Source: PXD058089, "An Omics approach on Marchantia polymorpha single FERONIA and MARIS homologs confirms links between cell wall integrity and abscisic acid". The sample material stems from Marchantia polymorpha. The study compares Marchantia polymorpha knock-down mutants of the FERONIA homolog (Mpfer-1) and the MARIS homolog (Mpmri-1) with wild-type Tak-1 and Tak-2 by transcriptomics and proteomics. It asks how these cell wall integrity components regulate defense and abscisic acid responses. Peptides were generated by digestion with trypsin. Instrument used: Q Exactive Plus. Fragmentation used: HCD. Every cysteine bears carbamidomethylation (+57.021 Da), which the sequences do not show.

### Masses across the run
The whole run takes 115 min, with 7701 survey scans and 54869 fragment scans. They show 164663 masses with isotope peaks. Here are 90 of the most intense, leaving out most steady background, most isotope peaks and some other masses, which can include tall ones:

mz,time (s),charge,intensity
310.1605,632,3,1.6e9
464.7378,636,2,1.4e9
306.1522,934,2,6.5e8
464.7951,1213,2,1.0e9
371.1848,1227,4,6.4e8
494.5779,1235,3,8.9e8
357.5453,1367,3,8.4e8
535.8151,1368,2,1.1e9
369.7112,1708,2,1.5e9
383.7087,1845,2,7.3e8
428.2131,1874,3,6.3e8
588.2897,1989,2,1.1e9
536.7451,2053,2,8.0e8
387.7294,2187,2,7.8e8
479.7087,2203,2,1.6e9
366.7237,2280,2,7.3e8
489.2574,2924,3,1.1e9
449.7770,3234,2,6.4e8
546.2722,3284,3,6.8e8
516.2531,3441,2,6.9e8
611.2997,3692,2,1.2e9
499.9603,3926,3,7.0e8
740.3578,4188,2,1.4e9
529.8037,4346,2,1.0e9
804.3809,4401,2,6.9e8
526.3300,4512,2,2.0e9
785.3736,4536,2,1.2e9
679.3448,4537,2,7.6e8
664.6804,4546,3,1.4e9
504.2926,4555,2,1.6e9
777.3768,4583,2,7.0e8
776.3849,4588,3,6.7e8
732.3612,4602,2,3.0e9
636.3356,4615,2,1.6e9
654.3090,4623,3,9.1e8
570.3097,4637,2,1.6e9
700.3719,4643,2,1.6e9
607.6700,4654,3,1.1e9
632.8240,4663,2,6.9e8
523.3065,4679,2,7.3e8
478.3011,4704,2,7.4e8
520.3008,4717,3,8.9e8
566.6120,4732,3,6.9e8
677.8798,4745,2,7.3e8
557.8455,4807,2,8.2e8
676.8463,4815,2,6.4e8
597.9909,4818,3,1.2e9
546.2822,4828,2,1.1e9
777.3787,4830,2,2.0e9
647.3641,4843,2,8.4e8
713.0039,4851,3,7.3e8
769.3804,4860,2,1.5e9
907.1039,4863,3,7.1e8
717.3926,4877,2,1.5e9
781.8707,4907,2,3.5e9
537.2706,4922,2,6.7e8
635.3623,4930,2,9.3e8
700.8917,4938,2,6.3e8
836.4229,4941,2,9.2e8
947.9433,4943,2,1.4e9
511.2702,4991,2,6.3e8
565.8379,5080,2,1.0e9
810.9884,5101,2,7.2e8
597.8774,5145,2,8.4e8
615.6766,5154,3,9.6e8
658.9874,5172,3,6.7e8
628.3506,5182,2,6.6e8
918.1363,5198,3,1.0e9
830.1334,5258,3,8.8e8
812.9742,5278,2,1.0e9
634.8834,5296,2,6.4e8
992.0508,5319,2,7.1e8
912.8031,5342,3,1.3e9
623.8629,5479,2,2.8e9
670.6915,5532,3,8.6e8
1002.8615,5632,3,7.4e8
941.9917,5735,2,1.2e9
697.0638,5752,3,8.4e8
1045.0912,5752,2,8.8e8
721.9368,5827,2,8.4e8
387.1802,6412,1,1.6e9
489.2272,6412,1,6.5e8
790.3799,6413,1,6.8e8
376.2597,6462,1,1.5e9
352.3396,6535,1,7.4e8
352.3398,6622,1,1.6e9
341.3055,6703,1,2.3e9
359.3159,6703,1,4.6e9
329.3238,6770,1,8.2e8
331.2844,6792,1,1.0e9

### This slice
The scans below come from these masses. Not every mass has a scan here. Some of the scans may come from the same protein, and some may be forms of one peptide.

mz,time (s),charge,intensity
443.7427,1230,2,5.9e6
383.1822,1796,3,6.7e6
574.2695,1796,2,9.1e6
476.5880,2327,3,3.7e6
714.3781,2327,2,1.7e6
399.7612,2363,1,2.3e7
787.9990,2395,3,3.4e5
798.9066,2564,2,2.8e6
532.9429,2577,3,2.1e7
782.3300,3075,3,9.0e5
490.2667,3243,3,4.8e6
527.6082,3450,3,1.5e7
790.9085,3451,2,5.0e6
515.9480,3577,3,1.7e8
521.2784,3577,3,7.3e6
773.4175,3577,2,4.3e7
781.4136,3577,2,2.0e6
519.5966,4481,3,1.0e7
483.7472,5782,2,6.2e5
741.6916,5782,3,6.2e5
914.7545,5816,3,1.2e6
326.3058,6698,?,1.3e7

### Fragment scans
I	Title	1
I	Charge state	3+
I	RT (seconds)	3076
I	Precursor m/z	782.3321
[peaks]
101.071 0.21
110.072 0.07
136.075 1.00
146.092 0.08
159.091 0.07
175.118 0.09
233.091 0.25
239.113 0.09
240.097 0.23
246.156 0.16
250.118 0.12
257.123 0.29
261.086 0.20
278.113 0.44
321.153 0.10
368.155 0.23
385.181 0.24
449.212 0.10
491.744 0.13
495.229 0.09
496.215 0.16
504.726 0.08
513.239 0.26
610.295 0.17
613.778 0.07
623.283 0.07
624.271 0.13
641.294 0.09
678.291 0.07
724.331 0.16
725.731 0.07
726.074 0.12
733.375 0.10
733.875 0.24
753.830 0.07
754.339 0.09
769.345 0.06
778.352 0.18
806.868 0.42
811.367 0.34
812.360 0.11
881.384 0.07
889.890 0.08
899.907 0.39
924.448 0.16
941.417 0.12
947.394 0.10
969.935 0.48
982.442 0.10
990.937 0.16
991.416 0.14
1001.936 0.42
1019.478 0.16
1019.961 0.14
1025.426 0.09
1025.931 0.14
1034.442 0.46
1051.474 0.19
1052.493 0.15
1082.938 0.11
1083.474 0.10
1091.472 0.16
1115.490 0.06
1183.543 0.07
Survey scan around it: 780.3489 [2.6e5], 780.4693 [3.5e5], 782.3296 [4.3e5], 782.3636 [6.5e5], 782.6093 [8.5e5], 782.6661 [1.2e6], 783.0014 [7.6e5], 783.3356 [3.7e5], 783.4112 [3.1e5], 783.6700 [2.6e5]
Peptide call: YNSSDSNAGHEMQLSNGSSFGR
Reliability: secure
Fragment assignments: 175.118 -> y1; 610.295 -> y6; 724.331 -> y7; 811.367 -> y8; 924.448 -> y9; 1052.493 -> y10; 1183.543 -> y11; 753.830 -> y14++; 889.890 -> y17++; 947.394 -> y18++; 990.937 -> y19++; 1034.442 -> y20++; 1091.472 -> y21++; 278.113 -> b2; 449.212 -> y4-NH3; 881.384 -> y17-NH3++; 1025.426 -> y20-H2O++; 1025.931 -> y20-NH3++; 1082.938 -> y21-NH3++; 261.086 -> b2-NH3; 250.118 -> a2; 101.071 -> imm. Q; 110.072 -> imm. H; 136.075 -> imm. Y

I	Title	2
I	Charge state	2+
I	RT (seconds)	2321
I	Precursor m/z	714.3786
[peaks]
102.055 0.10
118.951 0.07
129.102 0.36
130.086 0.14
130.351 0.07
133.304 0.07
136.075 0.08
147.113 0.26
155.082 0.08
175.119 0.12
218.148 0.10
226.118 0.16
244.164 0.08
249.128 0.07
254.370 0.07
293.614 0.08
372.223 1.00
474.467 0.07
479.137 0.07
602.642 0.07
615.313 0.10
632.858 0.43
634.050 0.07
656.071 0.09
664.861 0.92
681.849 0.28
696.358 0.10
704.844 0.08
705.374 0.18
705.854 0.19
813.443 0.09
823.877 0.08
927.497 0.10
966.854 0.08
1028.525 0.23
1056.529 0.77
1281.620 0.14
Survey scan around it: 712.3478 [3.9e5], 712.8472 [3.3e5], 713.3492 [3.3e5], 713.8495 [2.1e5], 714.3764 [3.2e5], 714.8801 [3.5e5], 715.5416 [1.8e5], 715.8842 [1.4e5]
Peptide call: RISVEVEGGEPGAK
Reliability: probable
Fragment assignments: 147.113 -> y1; 218.148 -> y2; 372.223 -> y4; 615.313 -> y7; 813.443 -> b7; 927.497 -> b9; 1056.529 -> b10; 1281.620 -> b13; 129.102 -> y1-H2O; 130.086 -> y1-NH3; 705.374 -> p-H2O++; 705.854 -> p-NH3++; 155.082 -> int. PG; 226.118 -> int. PGA; 102.055 -> imm. E

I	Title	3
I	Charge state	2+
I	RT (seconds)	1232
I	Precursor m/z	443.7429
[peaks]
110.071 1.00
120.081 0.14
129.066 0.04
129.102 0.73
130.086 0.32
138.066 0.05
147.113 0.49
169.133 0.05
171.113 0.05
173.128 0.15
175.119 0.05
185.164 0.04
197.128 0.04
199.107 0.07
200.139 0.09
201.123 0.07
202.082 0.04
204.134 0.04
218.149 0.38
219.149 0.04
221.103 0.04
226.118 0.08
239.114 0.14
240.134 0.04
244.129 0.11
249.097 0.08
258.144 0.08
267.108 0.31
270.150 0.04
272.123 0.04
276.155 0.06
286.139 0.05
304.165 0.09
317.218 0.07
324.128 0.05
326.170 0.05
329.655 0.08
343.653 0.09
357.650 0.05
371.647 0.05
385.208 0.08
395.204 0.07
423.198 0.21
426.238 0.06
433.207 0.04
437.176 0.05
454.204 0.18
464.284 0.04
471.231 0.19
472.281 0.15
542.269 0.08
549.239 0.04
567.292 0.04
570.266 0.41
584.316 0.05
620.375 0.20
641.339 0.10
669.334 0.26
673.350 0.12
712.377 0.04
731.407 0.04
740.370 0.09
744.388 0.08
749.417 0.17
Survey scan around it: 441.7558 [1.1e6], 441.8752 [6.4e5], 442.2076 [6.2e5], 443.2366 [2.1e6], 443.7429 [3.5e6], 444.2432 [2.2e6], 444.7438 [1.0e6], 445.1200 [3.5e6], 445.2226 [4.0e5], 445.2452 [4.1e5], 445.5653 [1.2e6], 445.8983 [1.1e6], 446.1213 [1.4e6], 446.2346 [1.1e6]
Peptide call: HEGVFVAK
Reliability: secure
Fragment assignments: 147.113 -> y1; 218.149 -> y2; 317.218 -> y3; 464.284 -> y4; 620.375 -> y6; 749.417 -> y7; 267.108 -> b2; 324.128 -> b3; 423.198 -> b4; 570.266 -> b5; 669.334 -> b6; 740.370 -> b7; 129.102 -> y1-H2O; 130.086 -> y1-NH3; 200.139 -> y2-H2O; 201.123 -> y2-NH3; 731.407 -> y7-H2O; 249.097 -> b2-H2O; 239.114 -> a2; 395.204 -> a4; 542.269 -> a5; 641.339 -> a6; 712.377 -> a7; 171.113 -> int. VA; 286.139 -> int. EGV; 304.165 -> int. GVF; 433.207 -> int. EGVF; 110.071 -> imm. H; 120.081 -> imm. F
Apparently also in the isolation window: KNNNLASNPVEK [z=3] - 276.155 -> y2; 471.231 -> b4; 584.316 -> b5; 673.350 -> y6; 744.388 -> y7

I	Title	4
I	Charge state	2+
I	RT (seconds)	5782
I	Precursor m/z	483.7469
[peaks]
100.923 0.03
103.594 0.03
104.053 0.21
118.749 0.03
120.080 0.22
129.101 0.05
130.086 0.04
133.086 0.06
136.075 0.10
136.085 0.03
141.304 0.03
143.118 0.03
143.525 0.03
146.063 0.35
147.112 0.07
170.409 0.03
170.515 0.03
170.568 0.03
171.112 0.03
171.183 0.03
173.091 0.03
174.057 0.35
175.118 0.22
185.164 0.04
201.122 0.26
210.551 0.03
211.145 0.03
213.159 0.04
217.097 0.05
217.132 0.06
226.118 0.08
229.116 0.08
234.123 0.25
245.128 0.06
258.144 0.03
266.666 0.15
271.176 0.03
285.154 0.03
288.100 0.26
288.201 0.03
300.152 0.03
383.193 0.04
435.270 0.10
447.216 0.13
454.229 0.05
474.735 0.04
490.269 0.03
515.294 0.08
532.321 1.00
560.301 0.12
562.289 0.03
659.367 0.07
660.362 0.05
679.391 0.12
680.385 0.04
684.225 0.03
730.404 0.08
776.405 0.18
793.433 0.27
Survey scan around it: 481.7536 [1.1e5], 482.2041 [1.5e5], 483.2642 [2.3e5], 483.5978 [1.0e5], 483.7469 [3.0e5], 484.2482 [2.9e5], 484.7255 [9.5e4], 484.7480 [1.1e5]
Peptide call: [Acetyl]-MNFPFLR
Reliability: secure
Fragment assignments: 175.118 -> y1; 288.201 -> y2; 435.270 -> y3; 532.321 -> y4; 266.666 -> y4++; 679.391 -> y5; 793.433 -> y6; 174.057 -> b1; 288.100 -> b2; 271.176 -> y2-NH3; 515.294 -> y4-NH3; 776.405 -> y6-NH3; 146.063 -> a1; 474.735 -> p-H2O++; 217.132 -> int. FP-CO; 245.128 -> int. FP; 104.053 -> imm. M; 120.080 -> imm. F

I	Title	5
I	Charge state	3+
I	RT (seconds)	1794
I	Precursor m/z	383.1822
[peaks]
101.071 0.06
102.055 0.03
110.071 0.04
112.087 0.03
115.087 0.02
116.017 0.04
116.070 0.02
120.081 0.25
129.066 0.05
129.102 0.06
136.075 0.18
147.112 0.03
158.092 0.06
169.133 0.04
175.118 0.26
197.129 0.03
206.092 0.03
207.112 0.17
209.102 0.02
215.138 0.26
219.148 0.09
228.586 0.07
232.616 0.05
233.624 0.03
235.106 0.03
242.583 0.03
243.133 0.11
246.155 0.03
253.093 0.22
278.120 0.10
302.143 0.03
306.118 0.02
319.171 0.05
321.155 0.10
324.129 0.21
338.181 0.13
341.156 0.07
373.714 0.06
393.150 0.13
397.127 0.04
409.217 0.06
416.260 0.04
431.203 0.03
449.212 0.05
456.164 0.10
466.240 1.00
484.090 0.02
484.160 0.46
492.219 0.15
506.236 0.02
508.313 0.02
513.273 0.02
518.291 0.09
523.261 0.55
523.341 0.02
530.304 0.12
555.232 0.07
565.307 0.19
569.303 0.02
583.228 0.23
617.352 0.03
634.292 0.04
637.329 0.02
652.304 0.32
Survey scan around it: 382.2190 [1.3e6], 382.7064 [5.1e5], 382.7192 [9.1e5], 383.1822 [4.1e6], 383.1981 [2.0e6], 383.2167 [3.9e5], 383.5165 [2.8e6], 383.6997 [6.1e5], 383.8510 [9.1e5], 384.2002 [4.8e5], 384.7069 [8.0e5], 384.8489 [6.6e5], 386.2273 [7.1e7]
Peptide call: DHACVVGAYR
Reliability: secure
Fragment assignments: 175.118 -> y1; 338.181 -> y2; 409.217 -> y3; 466.240 -> y4; 233.624 -> y4++; 565.307 -> y5; 253.093 -> b2; 324.129 -> b3; 484.160 -> b4; 242.583 -> b4++; 583.228 -> b5; 158.092 -> y1-NH3; 321.155 -> y2-NH3; 449.212 -> y4-NH3; 306.118 -> b3-H2O; 456.164 -> a4; 555.232 -> a5; 101.071 -> int. GA-CO; 129.066 -> int. GA; 207.112 -> int. AY-CO; 209.102 -> int. HA; 235.106 -> int. AY; 110.071 -> imm. H; 112.087 -> imm. R-NH3; 136.075 -> imm. Y

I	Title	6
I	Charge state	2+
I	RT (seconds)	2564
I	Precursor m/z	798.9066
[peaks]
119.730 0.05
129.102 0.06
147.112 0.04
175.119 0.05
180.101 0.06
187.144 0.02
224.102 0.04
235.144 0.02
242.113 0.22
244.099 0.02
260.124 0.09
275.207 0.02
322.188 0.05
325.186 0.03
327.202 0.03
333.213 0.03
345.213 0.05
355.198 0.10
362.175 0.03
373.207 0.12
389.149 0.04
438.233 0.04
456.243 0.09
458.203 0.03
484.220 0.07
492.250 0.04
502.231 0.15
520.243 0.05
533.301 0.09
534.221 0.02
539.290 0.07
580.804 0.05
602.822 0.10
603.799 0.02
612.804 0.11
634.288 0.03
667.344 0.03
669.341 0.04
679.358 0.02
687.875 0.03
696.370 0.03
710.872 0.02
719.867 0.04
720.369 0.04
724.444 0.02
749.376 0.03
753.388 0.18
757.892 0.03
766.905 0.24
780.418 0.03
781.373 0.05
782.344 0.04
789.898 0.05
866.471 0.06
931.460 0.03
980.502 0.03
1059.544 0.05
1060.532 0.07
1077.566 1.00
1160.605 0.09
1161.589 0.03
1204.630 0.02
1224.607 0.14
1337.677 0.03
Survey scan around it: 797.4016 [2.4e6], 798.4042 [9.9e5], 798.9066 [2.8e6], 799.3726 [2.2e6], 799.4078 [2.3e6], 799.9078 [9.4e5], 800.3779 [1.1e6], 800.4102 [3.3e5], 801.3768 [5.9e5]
Peptide call: GTTLM[Oxidation]PNIGYGSNKK
Reliability: secure
Fragment assignments: 147.112 -> y1; 275.207 -> y2; 533.301 -> y5; 696.370 -> y6; 753.388 -> y7; 866.471 -> y8; 980.502 -> y9; 1077.566 -> y10; 539.290 -> y10++; 1224.607 -> y11; 612.804 -> y11++; 1337.677 -> y12; 669.341 -> y12++; 719.867 -> y13++; 260.124 -> b3; 373.207 -> b4; 520.243 -> b5; 129.102 -> y1-H2O; 1059.544 -> y10-H2O; 1060.532 -> y10-NH3; 1160.605 -> y11-CH4SO; 580.804 -> y11-CH4SO++; 603.799 -> y11-H2O++; 687.875 -> y13-CH4SO++; 710.872 -> y13-H2O++; 242.113 -> b3-H2O; 355.198 -> b4-H2O; 456.243 -> b5-CH4SO; 502.231 -> b5-H2O; 667.344 -> b7-CH4SO; 780.418 -> b8-CH4SO; 345.213 -> a4; 492.250 -> a5; 766.905 -> p-CH4SO++; 789.898 -> p-H2O++; 325.186 -> int. PNI; 362.175 -> int. TLM[Oxidation]; 720.369 -> y13++ isotope

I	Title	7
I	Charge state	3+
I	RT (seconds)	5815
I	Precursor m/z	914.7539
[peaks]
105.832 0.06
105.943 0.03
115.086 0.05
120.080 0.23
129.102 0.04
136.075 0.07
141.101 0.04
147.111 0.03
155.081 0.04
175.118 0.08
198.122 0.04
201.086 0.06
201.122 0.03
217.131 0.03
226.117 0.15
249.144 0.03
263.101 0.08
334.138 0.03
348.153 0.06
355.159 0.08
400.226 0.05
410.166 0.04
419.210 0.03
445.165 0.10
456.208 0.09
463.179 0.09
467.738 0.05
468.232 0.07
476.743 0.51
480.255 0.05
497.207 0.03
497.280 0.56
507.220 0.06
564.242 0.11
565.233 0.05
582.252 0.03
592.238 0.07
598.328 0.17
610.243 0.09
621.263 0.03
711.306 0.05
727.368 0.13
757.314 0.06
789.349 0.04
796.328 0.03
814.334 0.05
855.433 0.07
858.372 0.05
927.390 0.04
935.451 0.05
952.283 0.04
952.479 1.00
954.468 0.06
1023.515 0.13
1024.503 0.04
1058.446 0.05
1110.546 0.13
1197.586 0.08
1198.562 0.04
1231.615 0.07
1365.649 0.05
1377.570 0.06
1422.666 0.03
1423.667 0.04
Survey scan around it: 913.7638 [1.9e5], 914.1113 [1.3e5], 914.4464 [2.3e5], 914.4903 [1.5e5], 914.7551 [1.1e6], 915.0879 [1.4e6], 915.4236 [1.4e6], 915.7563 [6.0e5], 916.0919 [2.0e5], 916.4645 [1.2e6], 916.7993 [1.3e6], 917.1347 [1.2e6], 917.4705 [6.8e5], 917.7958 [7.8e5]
Peptide call: EAFDFFGPFFDGPASSAPQETPPQR
Reliability: secure
Fragment assignments: 175.118 -> y1; 400.226 -> y3; 497.280 -> y4; 249.144 -> y4++; 598.328 -> y5; 727.368 -> y6; 855.433 -> y7; 952.479 -> y8; 476.743 -> y8++; 1023.515 -> y9; 1110.546 -> y10; 1197.586 -> y11; 201.086 -> b2; 348.153 -> b3; 463.179 -> b4; 610.243 -> b5; 757.314 -> b6; 814.334 -> b7; 1058.446 -> b9; 1377.570 -> b12; 480.255 -> y4-NH3; 419.210 -> y7-H2O++; 935.451 -> y8-NH3; 467.738 -> y8-H2O++; 468.232 -> y8-NH3++; 445.165 -> b4-H2O; 592.238 -> b5-H2O; 796.328 -> b7-H2O; 582.252 -> a5; 155.081 -> int. GP; 198.122 -> int. PQ-CO; 226.117 -> int. PQ; 263.101 -> int. FD; 334.138 -> int. AFD; 355.159 -> int. PQE; 410.166 -> int. FDF; 456.208 -> int. PQET; 507.220 -> int. PFFD; 564.242 -> int. PFFDG; 120.080 -> imm. F

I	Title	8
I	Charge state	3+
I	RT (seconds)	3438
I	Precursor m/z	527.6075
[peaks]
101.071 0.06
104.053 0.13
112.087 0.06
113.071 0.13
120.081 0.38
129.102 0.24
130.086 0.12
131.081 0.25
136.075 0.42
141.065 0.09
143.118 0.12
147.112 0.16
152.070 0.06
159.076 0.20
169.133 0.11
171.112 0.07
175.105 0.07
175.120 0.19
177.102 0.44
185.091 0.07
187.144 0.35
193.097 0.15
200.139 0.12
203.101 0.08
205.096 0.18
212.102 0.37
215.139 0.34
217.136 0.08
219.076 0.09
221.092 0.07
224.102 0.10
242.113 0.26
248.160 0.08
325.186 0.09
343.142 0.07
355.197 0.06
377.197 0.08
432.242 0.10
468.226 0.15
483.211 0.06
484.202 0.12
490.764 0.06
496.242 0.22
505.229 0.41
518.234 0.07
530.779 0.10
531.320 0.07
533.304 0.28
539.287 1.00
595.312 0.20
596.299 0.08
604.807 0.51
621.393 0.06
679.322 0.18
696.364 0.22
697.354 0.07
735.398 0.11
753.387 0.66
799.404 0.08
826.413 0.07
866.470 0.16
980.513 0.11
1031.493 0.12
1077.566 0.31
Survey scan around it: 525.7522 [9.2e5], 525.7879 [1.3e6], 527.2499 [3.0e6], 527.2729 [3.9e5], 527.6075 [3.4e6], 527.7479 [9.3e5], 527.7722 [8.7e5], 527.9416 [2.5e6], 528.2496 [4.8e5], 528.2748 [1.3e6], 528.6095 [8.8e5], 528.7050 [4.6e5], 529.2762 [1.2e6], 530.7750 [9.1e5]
Compared with scan 6, the neutral mass is about 16.00 Da lighter. The peaks in common include that scan's y1, y5, y6, y7, y8, y9, y10 and y10++. Shifted by that mass, divided by the ion's charge: scan 6's y11++ to 604.807.
Peptide call: GTTLMPNIGYGSNKK
Reliability: secure
Fragment assignments: 147.112 -> y1; 533.304 -> y5; 696.364 -> y6; 753.387 -> y7; 377.197 -> y7++; 866.470 -> y8; 980.513 -> y9; 490.764 -> y9++; 1077.566 -> y10; 539.287 -> y10++; 604.807 -> y11++; 159.076 -> b2; 129.102 -> y1-H2O; 130.086 -> y1-NH3; 530.779 -> y10-NH3++; 596.299 -> y11-NH3++; 141.065 -> b2-H2O; 242.113 -> b3-H2O; 355.197 -> b4-H2O; 1031.493 -> b10-NH3; 131.081 -> a2; 143.118 -> int. IG-CO; 171.112 -> int. IG; 185.091 -> int. TT-H2O; 187.144 -> int. TL-CO; 193.097 -> int. GY-CO; 203.101 -> int. TT; 212.102 -> int. PN; 215.139 -> int. TL; 221.092 -> int. GY; 325.186 -> int. PNI; 343.142 -> int. MPN; 104.053 -> imm. M; 136.075 -> imm. Y

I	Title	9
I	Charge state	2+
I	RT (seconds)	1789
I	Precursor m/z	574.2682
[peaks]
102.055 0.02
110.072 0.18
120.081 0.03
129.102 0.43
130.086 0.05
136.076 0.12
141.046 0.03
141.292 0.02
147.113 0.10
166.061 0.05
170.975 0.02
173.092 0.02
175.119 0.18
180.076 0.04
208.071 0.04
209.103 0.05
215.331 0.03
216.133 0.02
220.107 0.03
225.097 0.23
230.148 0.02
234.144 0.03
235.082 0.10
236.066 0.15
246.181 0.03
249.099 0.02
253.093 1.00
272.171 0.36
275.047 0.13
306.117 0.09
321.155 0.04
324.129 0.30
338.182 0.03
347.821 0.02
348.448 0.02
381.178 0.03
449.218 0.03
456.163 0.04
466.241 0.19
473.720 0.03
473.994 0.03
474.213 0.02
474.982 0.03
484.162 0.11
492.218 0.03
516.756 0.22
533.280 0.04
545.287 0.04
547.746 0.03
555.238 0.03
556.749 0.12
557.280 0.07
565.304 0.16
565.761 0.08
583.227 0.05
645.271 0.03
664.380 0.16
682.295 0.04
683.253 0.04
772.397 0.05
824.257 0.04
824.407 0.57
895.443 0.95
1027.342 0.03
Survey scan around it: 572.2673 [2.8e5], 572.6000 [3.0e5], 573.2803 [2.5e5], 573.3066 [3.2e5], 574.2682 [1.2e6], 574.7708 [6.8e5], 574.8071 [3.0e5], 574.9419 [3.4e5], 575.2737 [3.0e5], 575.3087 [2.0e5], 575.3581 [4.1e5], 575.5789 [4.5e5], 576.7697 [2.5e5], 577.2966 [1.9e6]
The same neutral mass as scan 5, in a different charge state and at about the same time. Shared peaks include that scan's b2, b3, b4, b5, y1, y2, y4 and y5.
Peptide call: DHACVVGAYR
Reliability: secure
Fragment assignments: 175.119 -> y1; 338.182 -> y2; 466.241 -> y4; 565.304 -> y5; 664.380 -> y6; 824.407 -> y7; 895.443 -> y8; 516.756 -> y9++; 253.093 -> b2; 324.129 -> b3; 484.162 -> b4; 583.227 -> b5; 682.295 -> b6; 321.155 -> y2-NH3; 449.218 -> y4-NH3; 235.082 -> b2-H2O; 306.117 -> b3-H2O; 225.097 -> a2; 456.163 -> a4; 565.761 -> p-NH3++; 209.103 -> int. HA; 110.072 -> imm. H; 136.076 -> imm. Y

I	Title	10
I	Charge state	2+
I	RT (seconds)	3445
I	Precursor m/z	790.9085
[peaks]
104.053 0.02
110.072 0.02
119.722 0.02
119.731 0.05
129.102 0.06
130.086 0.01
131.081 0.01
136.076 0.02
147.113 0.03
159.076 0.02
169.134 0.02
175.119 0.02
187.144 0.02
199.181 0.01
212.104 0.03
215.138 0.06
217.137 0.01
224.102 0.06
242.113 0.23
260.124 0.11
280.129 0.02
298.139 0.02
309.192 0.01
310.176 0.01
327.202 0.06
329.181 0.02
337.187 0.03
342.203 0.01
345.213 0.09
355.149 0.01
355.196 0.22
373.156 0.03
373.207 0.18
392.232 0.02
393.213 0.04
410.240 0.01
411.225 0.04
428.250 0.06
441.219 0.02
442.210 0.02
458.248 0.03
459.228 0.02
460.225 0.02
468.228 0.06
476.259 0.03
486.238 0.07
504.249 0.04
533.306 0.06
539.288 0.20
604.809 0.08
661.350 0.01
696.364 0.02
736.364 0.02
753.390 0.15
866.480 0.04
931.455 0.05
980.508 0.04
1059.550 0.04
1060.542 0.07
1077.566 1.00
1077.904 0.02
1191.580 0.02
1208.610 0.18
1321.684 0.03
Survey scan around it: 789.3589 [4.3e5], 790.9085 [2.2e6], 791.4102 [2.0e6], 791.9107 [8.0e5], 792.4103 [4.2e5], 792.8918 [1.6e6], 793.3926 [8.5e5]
Same neutral mass as scan 8, at another charge and at about the same time. The peaks in common include scan 8's y5, y6, y7, y8, y9, y10, y10++ and y11++.
Peptide call: GTTLMPNIGYGSNKK
Reliability: secure
Fragment assignments: 147.113 -> y1; 533.306 -> y5; 696.364 -> y6; 753.390 -> y7; 866.480 -> y8; 980.508 -> y9; 1077.566 -> y10; 539.288 -> y10++; 1208.610 -> y11; 604.809 -> y11++; 1321.684 -> y12; 661.350 -> y12++; 159.076 -> b2; 260.124 -> b3; 373.207 -> b4; 504.249 -> b5; 129.102 -> y1-H2O; 130.086 -> y1-NH3; 736.364 -> y7-NH3; 1059.550 -> y10-H2O; 1060.542 -> y10-NH3; 1191.580 -> y11-NH3; 242.113 -> b3-H2O; 355.196 -> b4-H2O; 486.238 -> b5-H2O; 131.081 -> a2; 345.213 -> a4; 187.144 -> int. TL-CO; 212.104 -> int. PN; 215.138 -> int. TL; 104.053 -> imm. M; 136.076 -> imm. Y

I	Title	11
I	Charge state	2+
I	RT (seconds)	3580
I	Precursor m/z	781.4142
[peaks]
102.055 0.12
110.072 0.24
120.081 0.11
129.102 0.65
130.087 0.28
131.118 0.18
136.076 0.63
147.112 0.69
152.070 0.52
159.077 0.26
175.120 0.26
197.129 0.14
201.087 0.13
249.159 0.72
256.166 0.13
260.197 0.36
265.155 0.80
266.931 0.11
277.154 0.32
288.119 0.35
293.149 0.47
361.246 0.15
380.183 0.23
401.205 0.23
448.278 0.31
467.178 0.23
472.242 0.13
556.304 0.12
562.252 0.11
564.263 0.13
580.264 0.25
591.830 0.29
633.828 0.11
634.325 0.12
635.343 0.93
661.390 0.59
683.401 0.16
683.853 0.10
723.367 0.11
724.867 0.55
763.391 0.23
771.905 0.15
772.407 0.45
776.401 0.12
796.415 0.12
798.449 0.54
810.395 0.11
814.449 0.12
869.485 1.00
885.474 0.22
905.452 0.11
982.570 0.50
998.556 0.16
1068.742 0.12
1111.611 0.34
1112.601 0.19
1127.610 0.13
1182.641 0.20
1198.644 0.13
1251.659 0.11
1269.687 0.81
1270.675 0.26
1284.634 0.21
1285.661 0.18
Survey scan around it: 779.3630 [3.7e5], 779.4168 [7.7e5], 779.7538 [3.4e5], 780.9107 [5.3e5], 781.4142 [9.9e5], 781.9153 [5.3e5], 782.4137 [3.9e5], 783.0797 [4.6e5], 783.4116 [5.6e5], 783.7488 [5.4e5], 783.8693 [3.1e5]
Peptide call: no peptide assigned

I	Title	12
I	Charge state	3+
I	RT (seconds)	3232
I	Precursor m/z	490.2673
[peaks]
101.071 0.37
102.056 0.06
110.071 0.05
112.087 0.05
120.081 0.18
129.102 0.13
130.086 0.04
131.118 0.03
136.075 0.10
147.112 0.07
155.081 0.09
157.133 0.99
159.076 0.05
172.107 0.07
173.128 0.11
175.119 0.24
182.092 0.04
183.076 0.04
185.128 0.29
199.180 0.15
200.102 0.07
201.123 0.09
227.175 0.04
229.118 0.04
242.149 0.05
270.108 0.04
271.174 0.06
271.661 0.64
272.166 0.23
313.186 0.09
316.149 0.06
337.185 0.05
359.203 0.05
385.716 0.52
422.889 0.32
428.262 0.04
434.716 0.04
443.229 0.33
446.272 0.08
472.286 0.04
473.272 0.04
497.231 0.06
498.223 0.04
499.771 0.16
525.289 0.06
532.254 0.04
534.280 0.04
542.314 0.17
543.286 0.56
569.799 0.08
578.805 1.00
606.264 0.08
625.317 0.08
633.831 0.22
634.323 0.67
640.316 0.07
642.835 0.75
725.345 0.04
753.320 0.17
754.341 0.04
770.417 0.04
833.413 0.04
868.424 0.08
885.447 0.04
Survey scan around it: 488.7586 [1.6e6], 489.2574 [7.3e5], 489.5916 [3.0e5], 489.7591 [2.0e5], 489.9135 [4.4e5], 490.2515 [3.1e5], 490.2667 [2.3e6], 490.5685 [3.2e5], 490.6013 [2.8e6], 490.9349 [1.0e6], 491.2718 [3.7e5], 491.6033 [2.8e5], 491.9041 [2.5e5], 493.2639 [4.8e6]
Peptide call: ALQASLDLDNRPR
Reliability: secure
Fragment assignments: 175.119 -> y1; 542.314 -> y4; 271.661 -> y4++; 770.417 -> y6; 385.716 -> y6++; 885.447 -> y7; 443.229 -> y7++; 499.771 -> y8++; 543.286 -> y9++; 578.805 -> y10++; 642.835 -> y11++; 185.128 -> b2; 313.186 -> b3; 525.289 -> y4-NH3; 640.316 -> y5-NH3; 868.424 -> y7-NH3; 434.716 -> y7-NH3++; 534.280 -> y9-H2O++; 569.799 -> y10-H2O++; 633.831 -> y11-H2O++; 634.323 -> y11-NH3++; 157.133 -> a2; 159.076 -> int. AS; 172.107 -> int. QA-CO; 173.128 -> int. SL-CO; 200.102 -> int. QA; 201.123 -> int. SL; 229.118 -> int. LD; 242.149 -> int. LQ; 316.149 -> int. SLD; 101.071 -> imm. Q; 112.087 -> imm. R-NH3

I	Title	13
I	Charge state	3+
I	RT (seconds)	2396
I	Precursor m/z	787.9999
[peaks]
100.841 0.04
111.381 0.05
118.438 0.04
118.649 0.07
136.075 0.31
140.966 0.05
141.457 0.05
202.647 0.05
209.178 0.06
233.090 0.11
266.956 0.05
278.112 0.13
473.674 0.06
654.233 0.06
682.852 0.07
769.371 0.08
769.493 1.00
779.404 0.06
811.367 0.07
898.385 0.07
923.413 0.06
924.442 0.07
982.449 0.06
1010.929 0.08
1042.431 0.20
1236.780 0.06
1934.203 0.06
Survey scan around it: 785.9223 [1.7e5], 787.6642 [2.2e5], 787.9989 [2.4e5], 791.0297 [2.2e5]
Peptide call: YNSSDSNAGHEM[Oxidation]QLSNGSSFGR at M+1
Reliability: uncertain
Alternatives: YNSSDSNAGH[Oxidation]EMQLSNGSSFGR at M+1 - outside chance
The fragments leave the site open.
Fragment assignments (best match): 811.367 -> y8; 924.442 -> y9; 1042.431 -> y20++; 278.112 -> b2; 654.233 -> b6; 136.075 -> imm. Y

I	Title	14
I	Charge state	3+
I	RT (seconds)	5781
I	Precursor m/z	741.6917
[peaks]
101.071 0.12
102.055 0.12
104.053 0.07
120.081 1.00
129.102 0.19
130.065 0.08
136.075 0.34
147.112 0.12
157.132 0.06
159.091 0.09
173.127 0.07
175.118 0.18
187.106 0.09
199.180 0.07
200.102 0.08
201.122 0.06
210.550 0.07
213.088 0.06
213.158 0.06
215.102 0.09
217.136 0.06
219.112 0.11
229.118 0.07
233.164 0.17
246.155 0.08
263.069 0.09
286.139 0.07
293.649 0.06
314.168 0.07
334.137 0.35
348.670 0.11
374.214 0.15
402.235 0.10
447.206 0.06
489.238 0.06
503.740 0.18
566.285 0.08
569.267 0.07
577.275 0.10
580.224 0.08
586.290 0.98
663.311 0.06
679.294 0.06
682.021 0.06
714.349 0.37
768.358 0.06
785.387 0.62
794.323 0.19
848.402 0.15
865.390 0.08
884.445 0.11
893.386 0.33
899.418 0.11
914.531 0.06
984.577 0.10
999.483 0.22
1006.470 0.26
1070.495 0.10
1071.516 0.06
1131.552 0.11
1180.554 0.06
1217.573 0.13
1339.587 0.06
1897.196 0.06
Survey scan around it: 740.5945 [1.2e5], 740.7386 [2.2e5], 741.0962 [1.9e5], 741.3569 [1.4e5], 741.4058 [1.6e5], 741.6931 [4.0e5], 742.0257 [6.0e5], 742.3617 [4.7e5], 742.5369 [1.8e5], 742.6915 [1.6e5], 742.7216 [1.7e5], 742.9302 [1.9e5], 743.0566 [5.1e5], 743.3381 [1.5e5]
Peptide call: MLM[Oxidation]GMVDVIFADVAQPDQAR
Reliability: outside chance
Alternatives: M[Oxidation]LMGMVDVIFADVAQPDQAR - outside chance; MLMGM[Oxidation]VDVIFADVAQPDQAR - outside chance
The fragments leave the site open.
Fragment assignments (best match): 175.118 -> y1; 246.155 -> y2; 374.214 -> y3; 489.238 -> y4; 586.290 -> y5; 293.649 -> y5++; 714.349 -> y6; 785.387 -> y7; 884.445 -> y8; 999.483 -> y9; 1217.573 -> y11; 580.224 -> b5; 679.294 -> b6; 794.323 -> b7; 893.386 -> b8; 1006.470 -> b9; 1339.587 -> b12; 569.267 -> y5-NH3; 348.670 -> y6-H2O++; 768.358 -> y7-NH3; 217.136 -> a2; 865.390 -> a8; 187.106 -> int. VD-CO; 200.102 -> int. AQ; 213.088 -> int. PD; 213.158 -> int. VI; 215.102 -> int. VD; 219.112 -> int. FA; 286.139 -> int. ADV; 314.168 -> int. VDV; 334.137 -> int. FAD; 101.071 -> imm. Q; 104.053 -> imm. M; 120.081 -> imm. F

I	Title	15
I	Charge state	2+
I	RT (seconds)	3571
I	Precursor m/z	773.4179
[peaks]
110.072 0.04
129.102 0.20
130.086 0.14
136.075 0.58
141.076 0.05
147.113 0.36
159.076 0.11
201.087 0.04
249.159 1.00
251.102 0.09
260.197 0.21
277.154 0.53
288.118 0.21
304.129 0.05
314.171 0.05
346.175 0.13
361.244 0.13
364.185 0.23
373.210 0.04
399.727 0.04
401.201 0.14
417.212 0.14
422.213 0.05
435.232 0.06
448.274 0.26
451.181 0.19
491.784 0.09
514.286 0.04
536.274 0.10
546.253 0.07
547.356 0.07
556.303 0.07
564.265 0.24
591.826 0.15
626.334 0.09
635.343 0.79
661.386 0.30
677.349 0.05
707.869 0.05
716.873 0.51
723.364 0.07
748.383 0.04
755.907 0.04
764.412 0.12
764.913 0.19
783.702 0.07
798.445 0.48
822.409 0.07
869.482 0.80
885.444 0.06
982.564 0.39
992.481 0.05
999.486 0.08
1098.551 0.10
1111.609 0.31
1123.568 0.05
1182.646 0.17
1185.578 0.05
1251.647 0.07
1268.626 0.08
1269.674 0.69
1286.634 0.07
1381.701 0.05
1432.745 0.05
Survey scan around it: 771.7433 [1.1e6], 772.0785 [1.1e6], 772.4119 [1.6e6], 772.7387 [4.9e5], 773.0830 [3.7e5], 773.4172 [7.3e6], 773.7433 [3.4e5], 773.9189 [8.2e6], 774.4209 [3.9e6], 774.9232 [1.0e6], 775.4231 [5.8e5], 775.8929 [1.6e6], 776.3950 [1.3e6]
Peptide call: IYSAEIAHNVSTLK
Reliability: secure
Fragment assignments: 147.113 -> y1; 260.197 -> y2; 361.244 -> y3; 448.274 -> y4; 661.386 -> y6; 798.445 -> y7; 399.727 -> y7++; 869.482 -> y8; 982.564 -> y9; 491.784 -> y9++; 1111.609 -> y10; 556.303 -> y10++; 1182.646 -> y11; 591.826 -> y11++; 1269.674 -> y12; 635.343 -> y12++; 1432.745 -> y13; 716.873 -> y13++; 277.154 -> b2; 364.185 -> b3; 564.265 -> b5; 677.349 -> b6; 748.383 -> b7; 885.444 -> b8; 999.486 -> b9; 1098.551 -> b10; 1185.578 -> b11; 1286.634 -> b12; 129.102 -> y1-H2O; 130.086 -> y1-NH3; 626.334 -> y12-H2O++; 707.869 -> y13-H2O++; 346.175 -> b3-H2O; 417.212 -> b4-H2O; 546.253 -> b5-H2O; 1268.626 -> b12-H2O; 1381.701 -> b13-H2O; 249.159 -> a2; 536.274 -> a5; 764.412 -> p-H2O++; 159.076 -> int. SA; 201.087 -> int. AE; 251.102 -> int. YS; 288.118 -> int. SAE; 314.171 -> int. AEI; 401.201 -> int. SAEI; 422.213 -> int. AHNV; 451.181 -> int. YSAE; 110.072 -> imm. H; 136.075 -> imm. Y; 764.913 -> p-H2O++ isotope

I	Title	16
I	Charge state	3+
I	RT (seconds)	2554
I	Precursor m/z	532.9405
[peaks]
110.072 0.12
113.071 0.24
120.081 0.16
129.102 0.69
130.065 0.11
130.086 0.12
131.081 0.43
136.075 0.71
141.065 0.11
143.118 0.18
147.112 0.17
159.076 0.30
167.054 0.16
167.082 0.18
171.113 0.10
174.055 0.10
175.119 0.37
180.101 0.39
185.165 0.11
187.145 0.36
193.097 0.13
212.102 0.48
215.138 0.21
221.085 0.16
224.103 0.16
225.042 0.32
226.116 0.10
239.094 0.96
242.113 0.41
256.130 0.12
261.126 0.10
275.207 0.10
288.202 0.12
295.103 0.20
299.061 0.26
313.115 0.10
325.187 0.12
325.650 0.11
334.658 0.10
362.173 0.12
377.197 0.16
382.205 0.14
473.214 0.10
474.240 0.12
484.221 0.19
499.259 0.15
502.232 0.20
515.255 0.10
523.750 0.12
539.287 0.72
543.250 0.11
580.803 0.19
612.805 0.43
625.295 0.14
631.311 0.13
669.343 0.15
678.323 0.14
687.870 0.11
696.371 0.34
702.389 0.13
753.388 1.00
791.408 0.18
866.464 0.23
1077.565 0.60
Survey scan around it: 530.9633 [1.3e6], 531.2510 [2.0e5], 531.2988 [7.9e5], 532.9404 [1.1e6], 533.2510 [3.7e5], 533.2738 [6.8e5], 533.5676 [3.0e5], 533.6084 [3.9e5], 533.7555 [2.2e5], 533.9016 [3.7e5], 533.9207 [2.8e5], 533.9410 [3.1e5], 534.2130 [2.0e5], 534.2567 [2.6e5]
Same neutral mass as scan 6, in a different charge state and at about the same time. The peaks in common include scan 6's y2, y6, y7, y8, y10, y10++, y11++ and y12++.
Peptide call: GTTLM[Oxidation]PNIGYGSNKK
Reliability: secure
Fragment assignments: 147.112 -> y1; 275.207 -> y2; 696.371 -> y6; 753.388 -> y7; 377.197 -> y7++; 866.464 -> y8; 1077.565 -> y10; 539.287 -> y10++; 612.805 -> y11++; 669.343 -> y12++; 159.076 -> b2; 129.102 -> y1-H2O; 130.086 -> y1-NH3; 580.803 -> y11-CH4SO++; 141.065 -> b2-H2O; 242.113 -> b3-H2O; 502.232 -> b5-H2O; 131.081 -> a2; 143.118 -> int. IG-CO; 171.113 -> int. IG; 187.145 -> int. TL-CO; 212.102 -> int. PN; 215.138 -> int. TL; 261.126 -> int. LM[Oxidation]; 325.187 -> int. PNI; 362.173 -> int. TLM[Oxidation]; 382.205 -> int. PNIG; 136.075 -> imm. Y

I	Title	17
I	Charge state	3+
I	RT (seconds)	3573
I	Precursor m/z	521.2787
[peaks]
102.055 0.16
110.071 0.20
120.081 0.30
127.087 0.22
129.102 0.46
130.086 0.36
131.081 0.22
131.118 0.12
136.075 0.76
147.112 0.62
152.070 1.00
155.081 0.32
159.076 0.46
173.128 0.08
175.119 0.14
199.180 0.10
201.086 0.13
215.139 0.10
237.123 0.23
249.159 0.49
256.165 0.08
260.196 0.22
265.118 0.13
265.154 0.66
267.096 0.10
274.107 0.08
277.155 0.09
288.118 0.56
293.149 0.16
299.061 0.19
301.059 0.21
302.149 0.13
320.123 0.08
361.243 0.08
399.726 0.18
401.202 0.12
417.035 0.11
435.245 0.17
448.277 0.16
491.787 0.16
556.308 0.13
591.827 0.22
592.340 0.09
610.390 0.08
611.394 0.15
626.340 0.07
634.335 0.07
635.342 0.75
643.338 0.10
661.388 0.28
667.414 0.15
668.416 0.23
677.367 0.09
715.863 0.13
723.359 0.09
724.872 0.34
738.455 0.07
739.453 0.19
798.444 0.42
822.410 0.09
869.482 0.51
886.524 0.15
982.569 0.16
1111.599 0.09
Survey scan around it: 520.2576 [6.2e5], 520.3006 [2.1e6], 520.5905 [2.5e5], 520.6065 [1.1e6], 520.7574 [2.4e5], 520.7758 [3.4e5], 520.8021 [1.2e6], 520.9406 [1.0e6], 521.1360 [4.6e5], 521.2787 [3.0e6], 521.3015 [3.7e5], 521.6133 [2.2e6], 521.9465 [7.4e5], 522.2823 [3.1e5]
Peptide call: no confident match

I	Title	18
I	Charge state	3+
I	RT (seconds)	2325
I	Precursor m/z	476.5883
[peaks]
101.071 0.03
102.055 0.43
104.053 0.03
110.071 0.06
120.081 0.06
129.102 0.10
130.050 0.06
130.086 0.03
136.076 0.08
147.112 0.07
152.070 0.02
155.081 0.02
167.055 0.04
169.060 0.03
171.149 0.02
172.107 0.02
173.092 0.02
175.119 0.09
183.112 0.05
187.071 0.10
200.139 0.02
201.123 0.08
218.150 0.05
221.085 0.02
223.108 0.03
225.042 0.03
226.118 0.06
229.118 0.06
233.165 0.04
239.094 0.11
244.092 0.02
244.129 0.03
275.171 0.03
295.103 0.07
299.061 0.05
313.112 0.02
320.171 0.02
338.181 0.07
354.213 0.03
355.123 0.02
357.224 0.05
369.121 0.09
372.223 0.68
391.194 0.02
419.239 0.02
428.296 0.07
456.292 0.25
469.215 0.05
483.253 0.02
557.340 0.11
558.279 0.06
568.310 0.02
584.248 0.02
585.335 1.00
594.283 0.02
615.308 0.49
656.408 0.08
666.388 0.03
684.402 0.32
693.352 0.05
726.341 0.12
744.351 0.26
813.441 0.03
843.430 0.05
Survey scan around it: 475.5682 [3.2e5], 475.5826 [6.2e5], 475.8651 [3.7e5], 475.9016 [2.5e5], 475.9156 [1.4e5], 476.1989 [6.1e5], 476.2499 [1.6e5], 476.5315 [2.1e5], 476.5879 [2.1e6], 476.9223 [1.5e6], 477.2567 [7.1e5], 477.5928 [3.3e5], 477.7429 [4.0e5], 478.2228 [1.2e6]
The same neutral mass as scan 2, at another charge and at about the same time. Recurring here: that scan's b7, y1, y2, y4 and y7.
Peptide call: RISVEVEGGEPGAK
Reliability: secure
Fragment assignments: 147.112 -> y1; 218.150 -> y2; 275.171 -> y3; 372.223 -> y4; 615.308 -> y7; 744.351 -> y8; 357.224 -> b3; 456.292 -> b4; 585.335 -> b5; 684.402 -> b6; 813.441 -> b7; 129.102 -> y1-H2O; 130.086 -> y1-NH3; 200.139 -> y2-H2O; 201.123 -> y2-NH3; 354.213 -> y4-H2O; 483.253 -> y5-H2O; 726.341 -> y8-H2O; 568.310 -> b5-NH3; 666.388 -> b6-H2O; 428.296 -> a4; 557.340 -> a5; 656.408 -> a6; 155.081 -> int. PG; 169.060 -> int. EG-H2O; 187.071 -> int. EG; 226.118 -> int. PGA; 229.118 -> int. VE; 244.092 -> int. EGG; 102.055 -> imm. E

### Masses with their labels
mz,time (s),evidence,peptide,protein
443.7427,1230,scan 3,HEGVFVAK,rRNA 2'-O-methyltransferase fibrillarin (A0A176VMA2)
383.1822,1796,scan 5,DHACVVGAYR,rRNA 2'-O-methyltransferase fibrillarin (A0A176VMA2)
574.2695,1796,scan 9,DHACVVGAYR,rRNA 2'-O-methyltransferase fibrillarin (A0A176VMA2)
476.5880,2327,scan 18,RISVEVEGGEPGAK,rRNA 2'-O-methyltransferase fibrillarin (A0A176VMA2)
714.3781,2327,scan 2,RISVEVEGGEPGAK,rRNA 2'-O-methyltransferase fibrillarin (A0A176VMA2)
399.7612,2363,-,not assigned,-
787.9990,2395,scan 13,YNSSDSNAGHEM[Oxidation]QLSNGSSFGR at M+1 (uncertain),"Uncharacterized protein (A0A176VDK5), if the peptide is right"
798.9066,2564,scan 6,GTTLM[Oxidation]PNIGYGSNKK,Ribosomal protein L32e (A0A176WNJ9)
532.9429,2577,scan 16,GTTLM[Oxidation]PNIGYGSNKK,Ribosomal protein L32e (A0A176WNJ9)
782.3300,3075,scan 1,YNSSDSNAGHEMQLSNGSSFGR,Uncharacterized protein (A0A176VDK5)
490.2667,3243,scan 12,ALQASLDLDNRPR,LIM zinc-binding domain-containing protein (A0A2R6WRC7)
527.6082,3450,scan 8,GTTLMPNIGYGSNKK,Ribosomal protein L32e (A0A176WNJ9)
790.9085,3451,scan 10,GTTLMPNIGYGSNKK,Ribosomal protein L32e (A0A176WNJ9)
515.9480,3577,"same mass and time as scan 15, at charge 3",IYSAEIAHNVSTLK,Ribosomal protein L32e (A0A176WNJ9)
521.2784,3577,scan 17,not assigned,-
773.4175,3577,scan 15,IYSAEIAHNVSTLK,Ribosomal protein L32e (A0A176WNJ9)
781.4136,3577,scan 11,not assigned,-
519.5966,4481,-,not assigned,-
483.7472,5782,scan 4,[Acetyl]-MNFPFLR,Uncharacterized protein (A0A176VDK5)
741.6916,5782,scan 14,MLM[Oxidation]GMVDVIFADVAQPDQAR (site uncertain),rRNA 2'-O-methyltransferase fibrillarin (A0A176VMA2)
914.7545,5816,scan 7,EAFDFFGPFFDGPASSAPQETPPQR,LIM zinc-binding domain-containing protein (A0A2R6WRC7)
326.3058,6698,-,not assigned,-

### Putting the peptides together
- Scans 1 and 4: 2 peptides of Uncharacterized protein (AXG93_592s1080, A0A176VDK5). These scans cover residues 1-7 and 601-622 of its 878 residues. Scan 13 may belong here too.
- Scans 2, 3, 5, 9, 14 and 18: 4 peptides of rRNA 2'-O-methyltransferase fibrillarin (AXG93_3256s1430, A0A176VMA2). These scans cover residues 78-85, 107-120, 214-233 and 294-303 of its 312 residues.
- Scans 6, 8, 10, 15 and 16: 2 peptides of Ribosomal protein L32e (AXG93_4875s1540, A0A176WNJ9). These scans cover residues 49-63 and 92-105 of its 133 residues.
- Scans 7 and 12: 2 peptides of LIM zinc-binding domain-containing protein (MARPO_0064s0092, A0A2R6WRC7). These scans cover residues 90-127 of its 485 residues.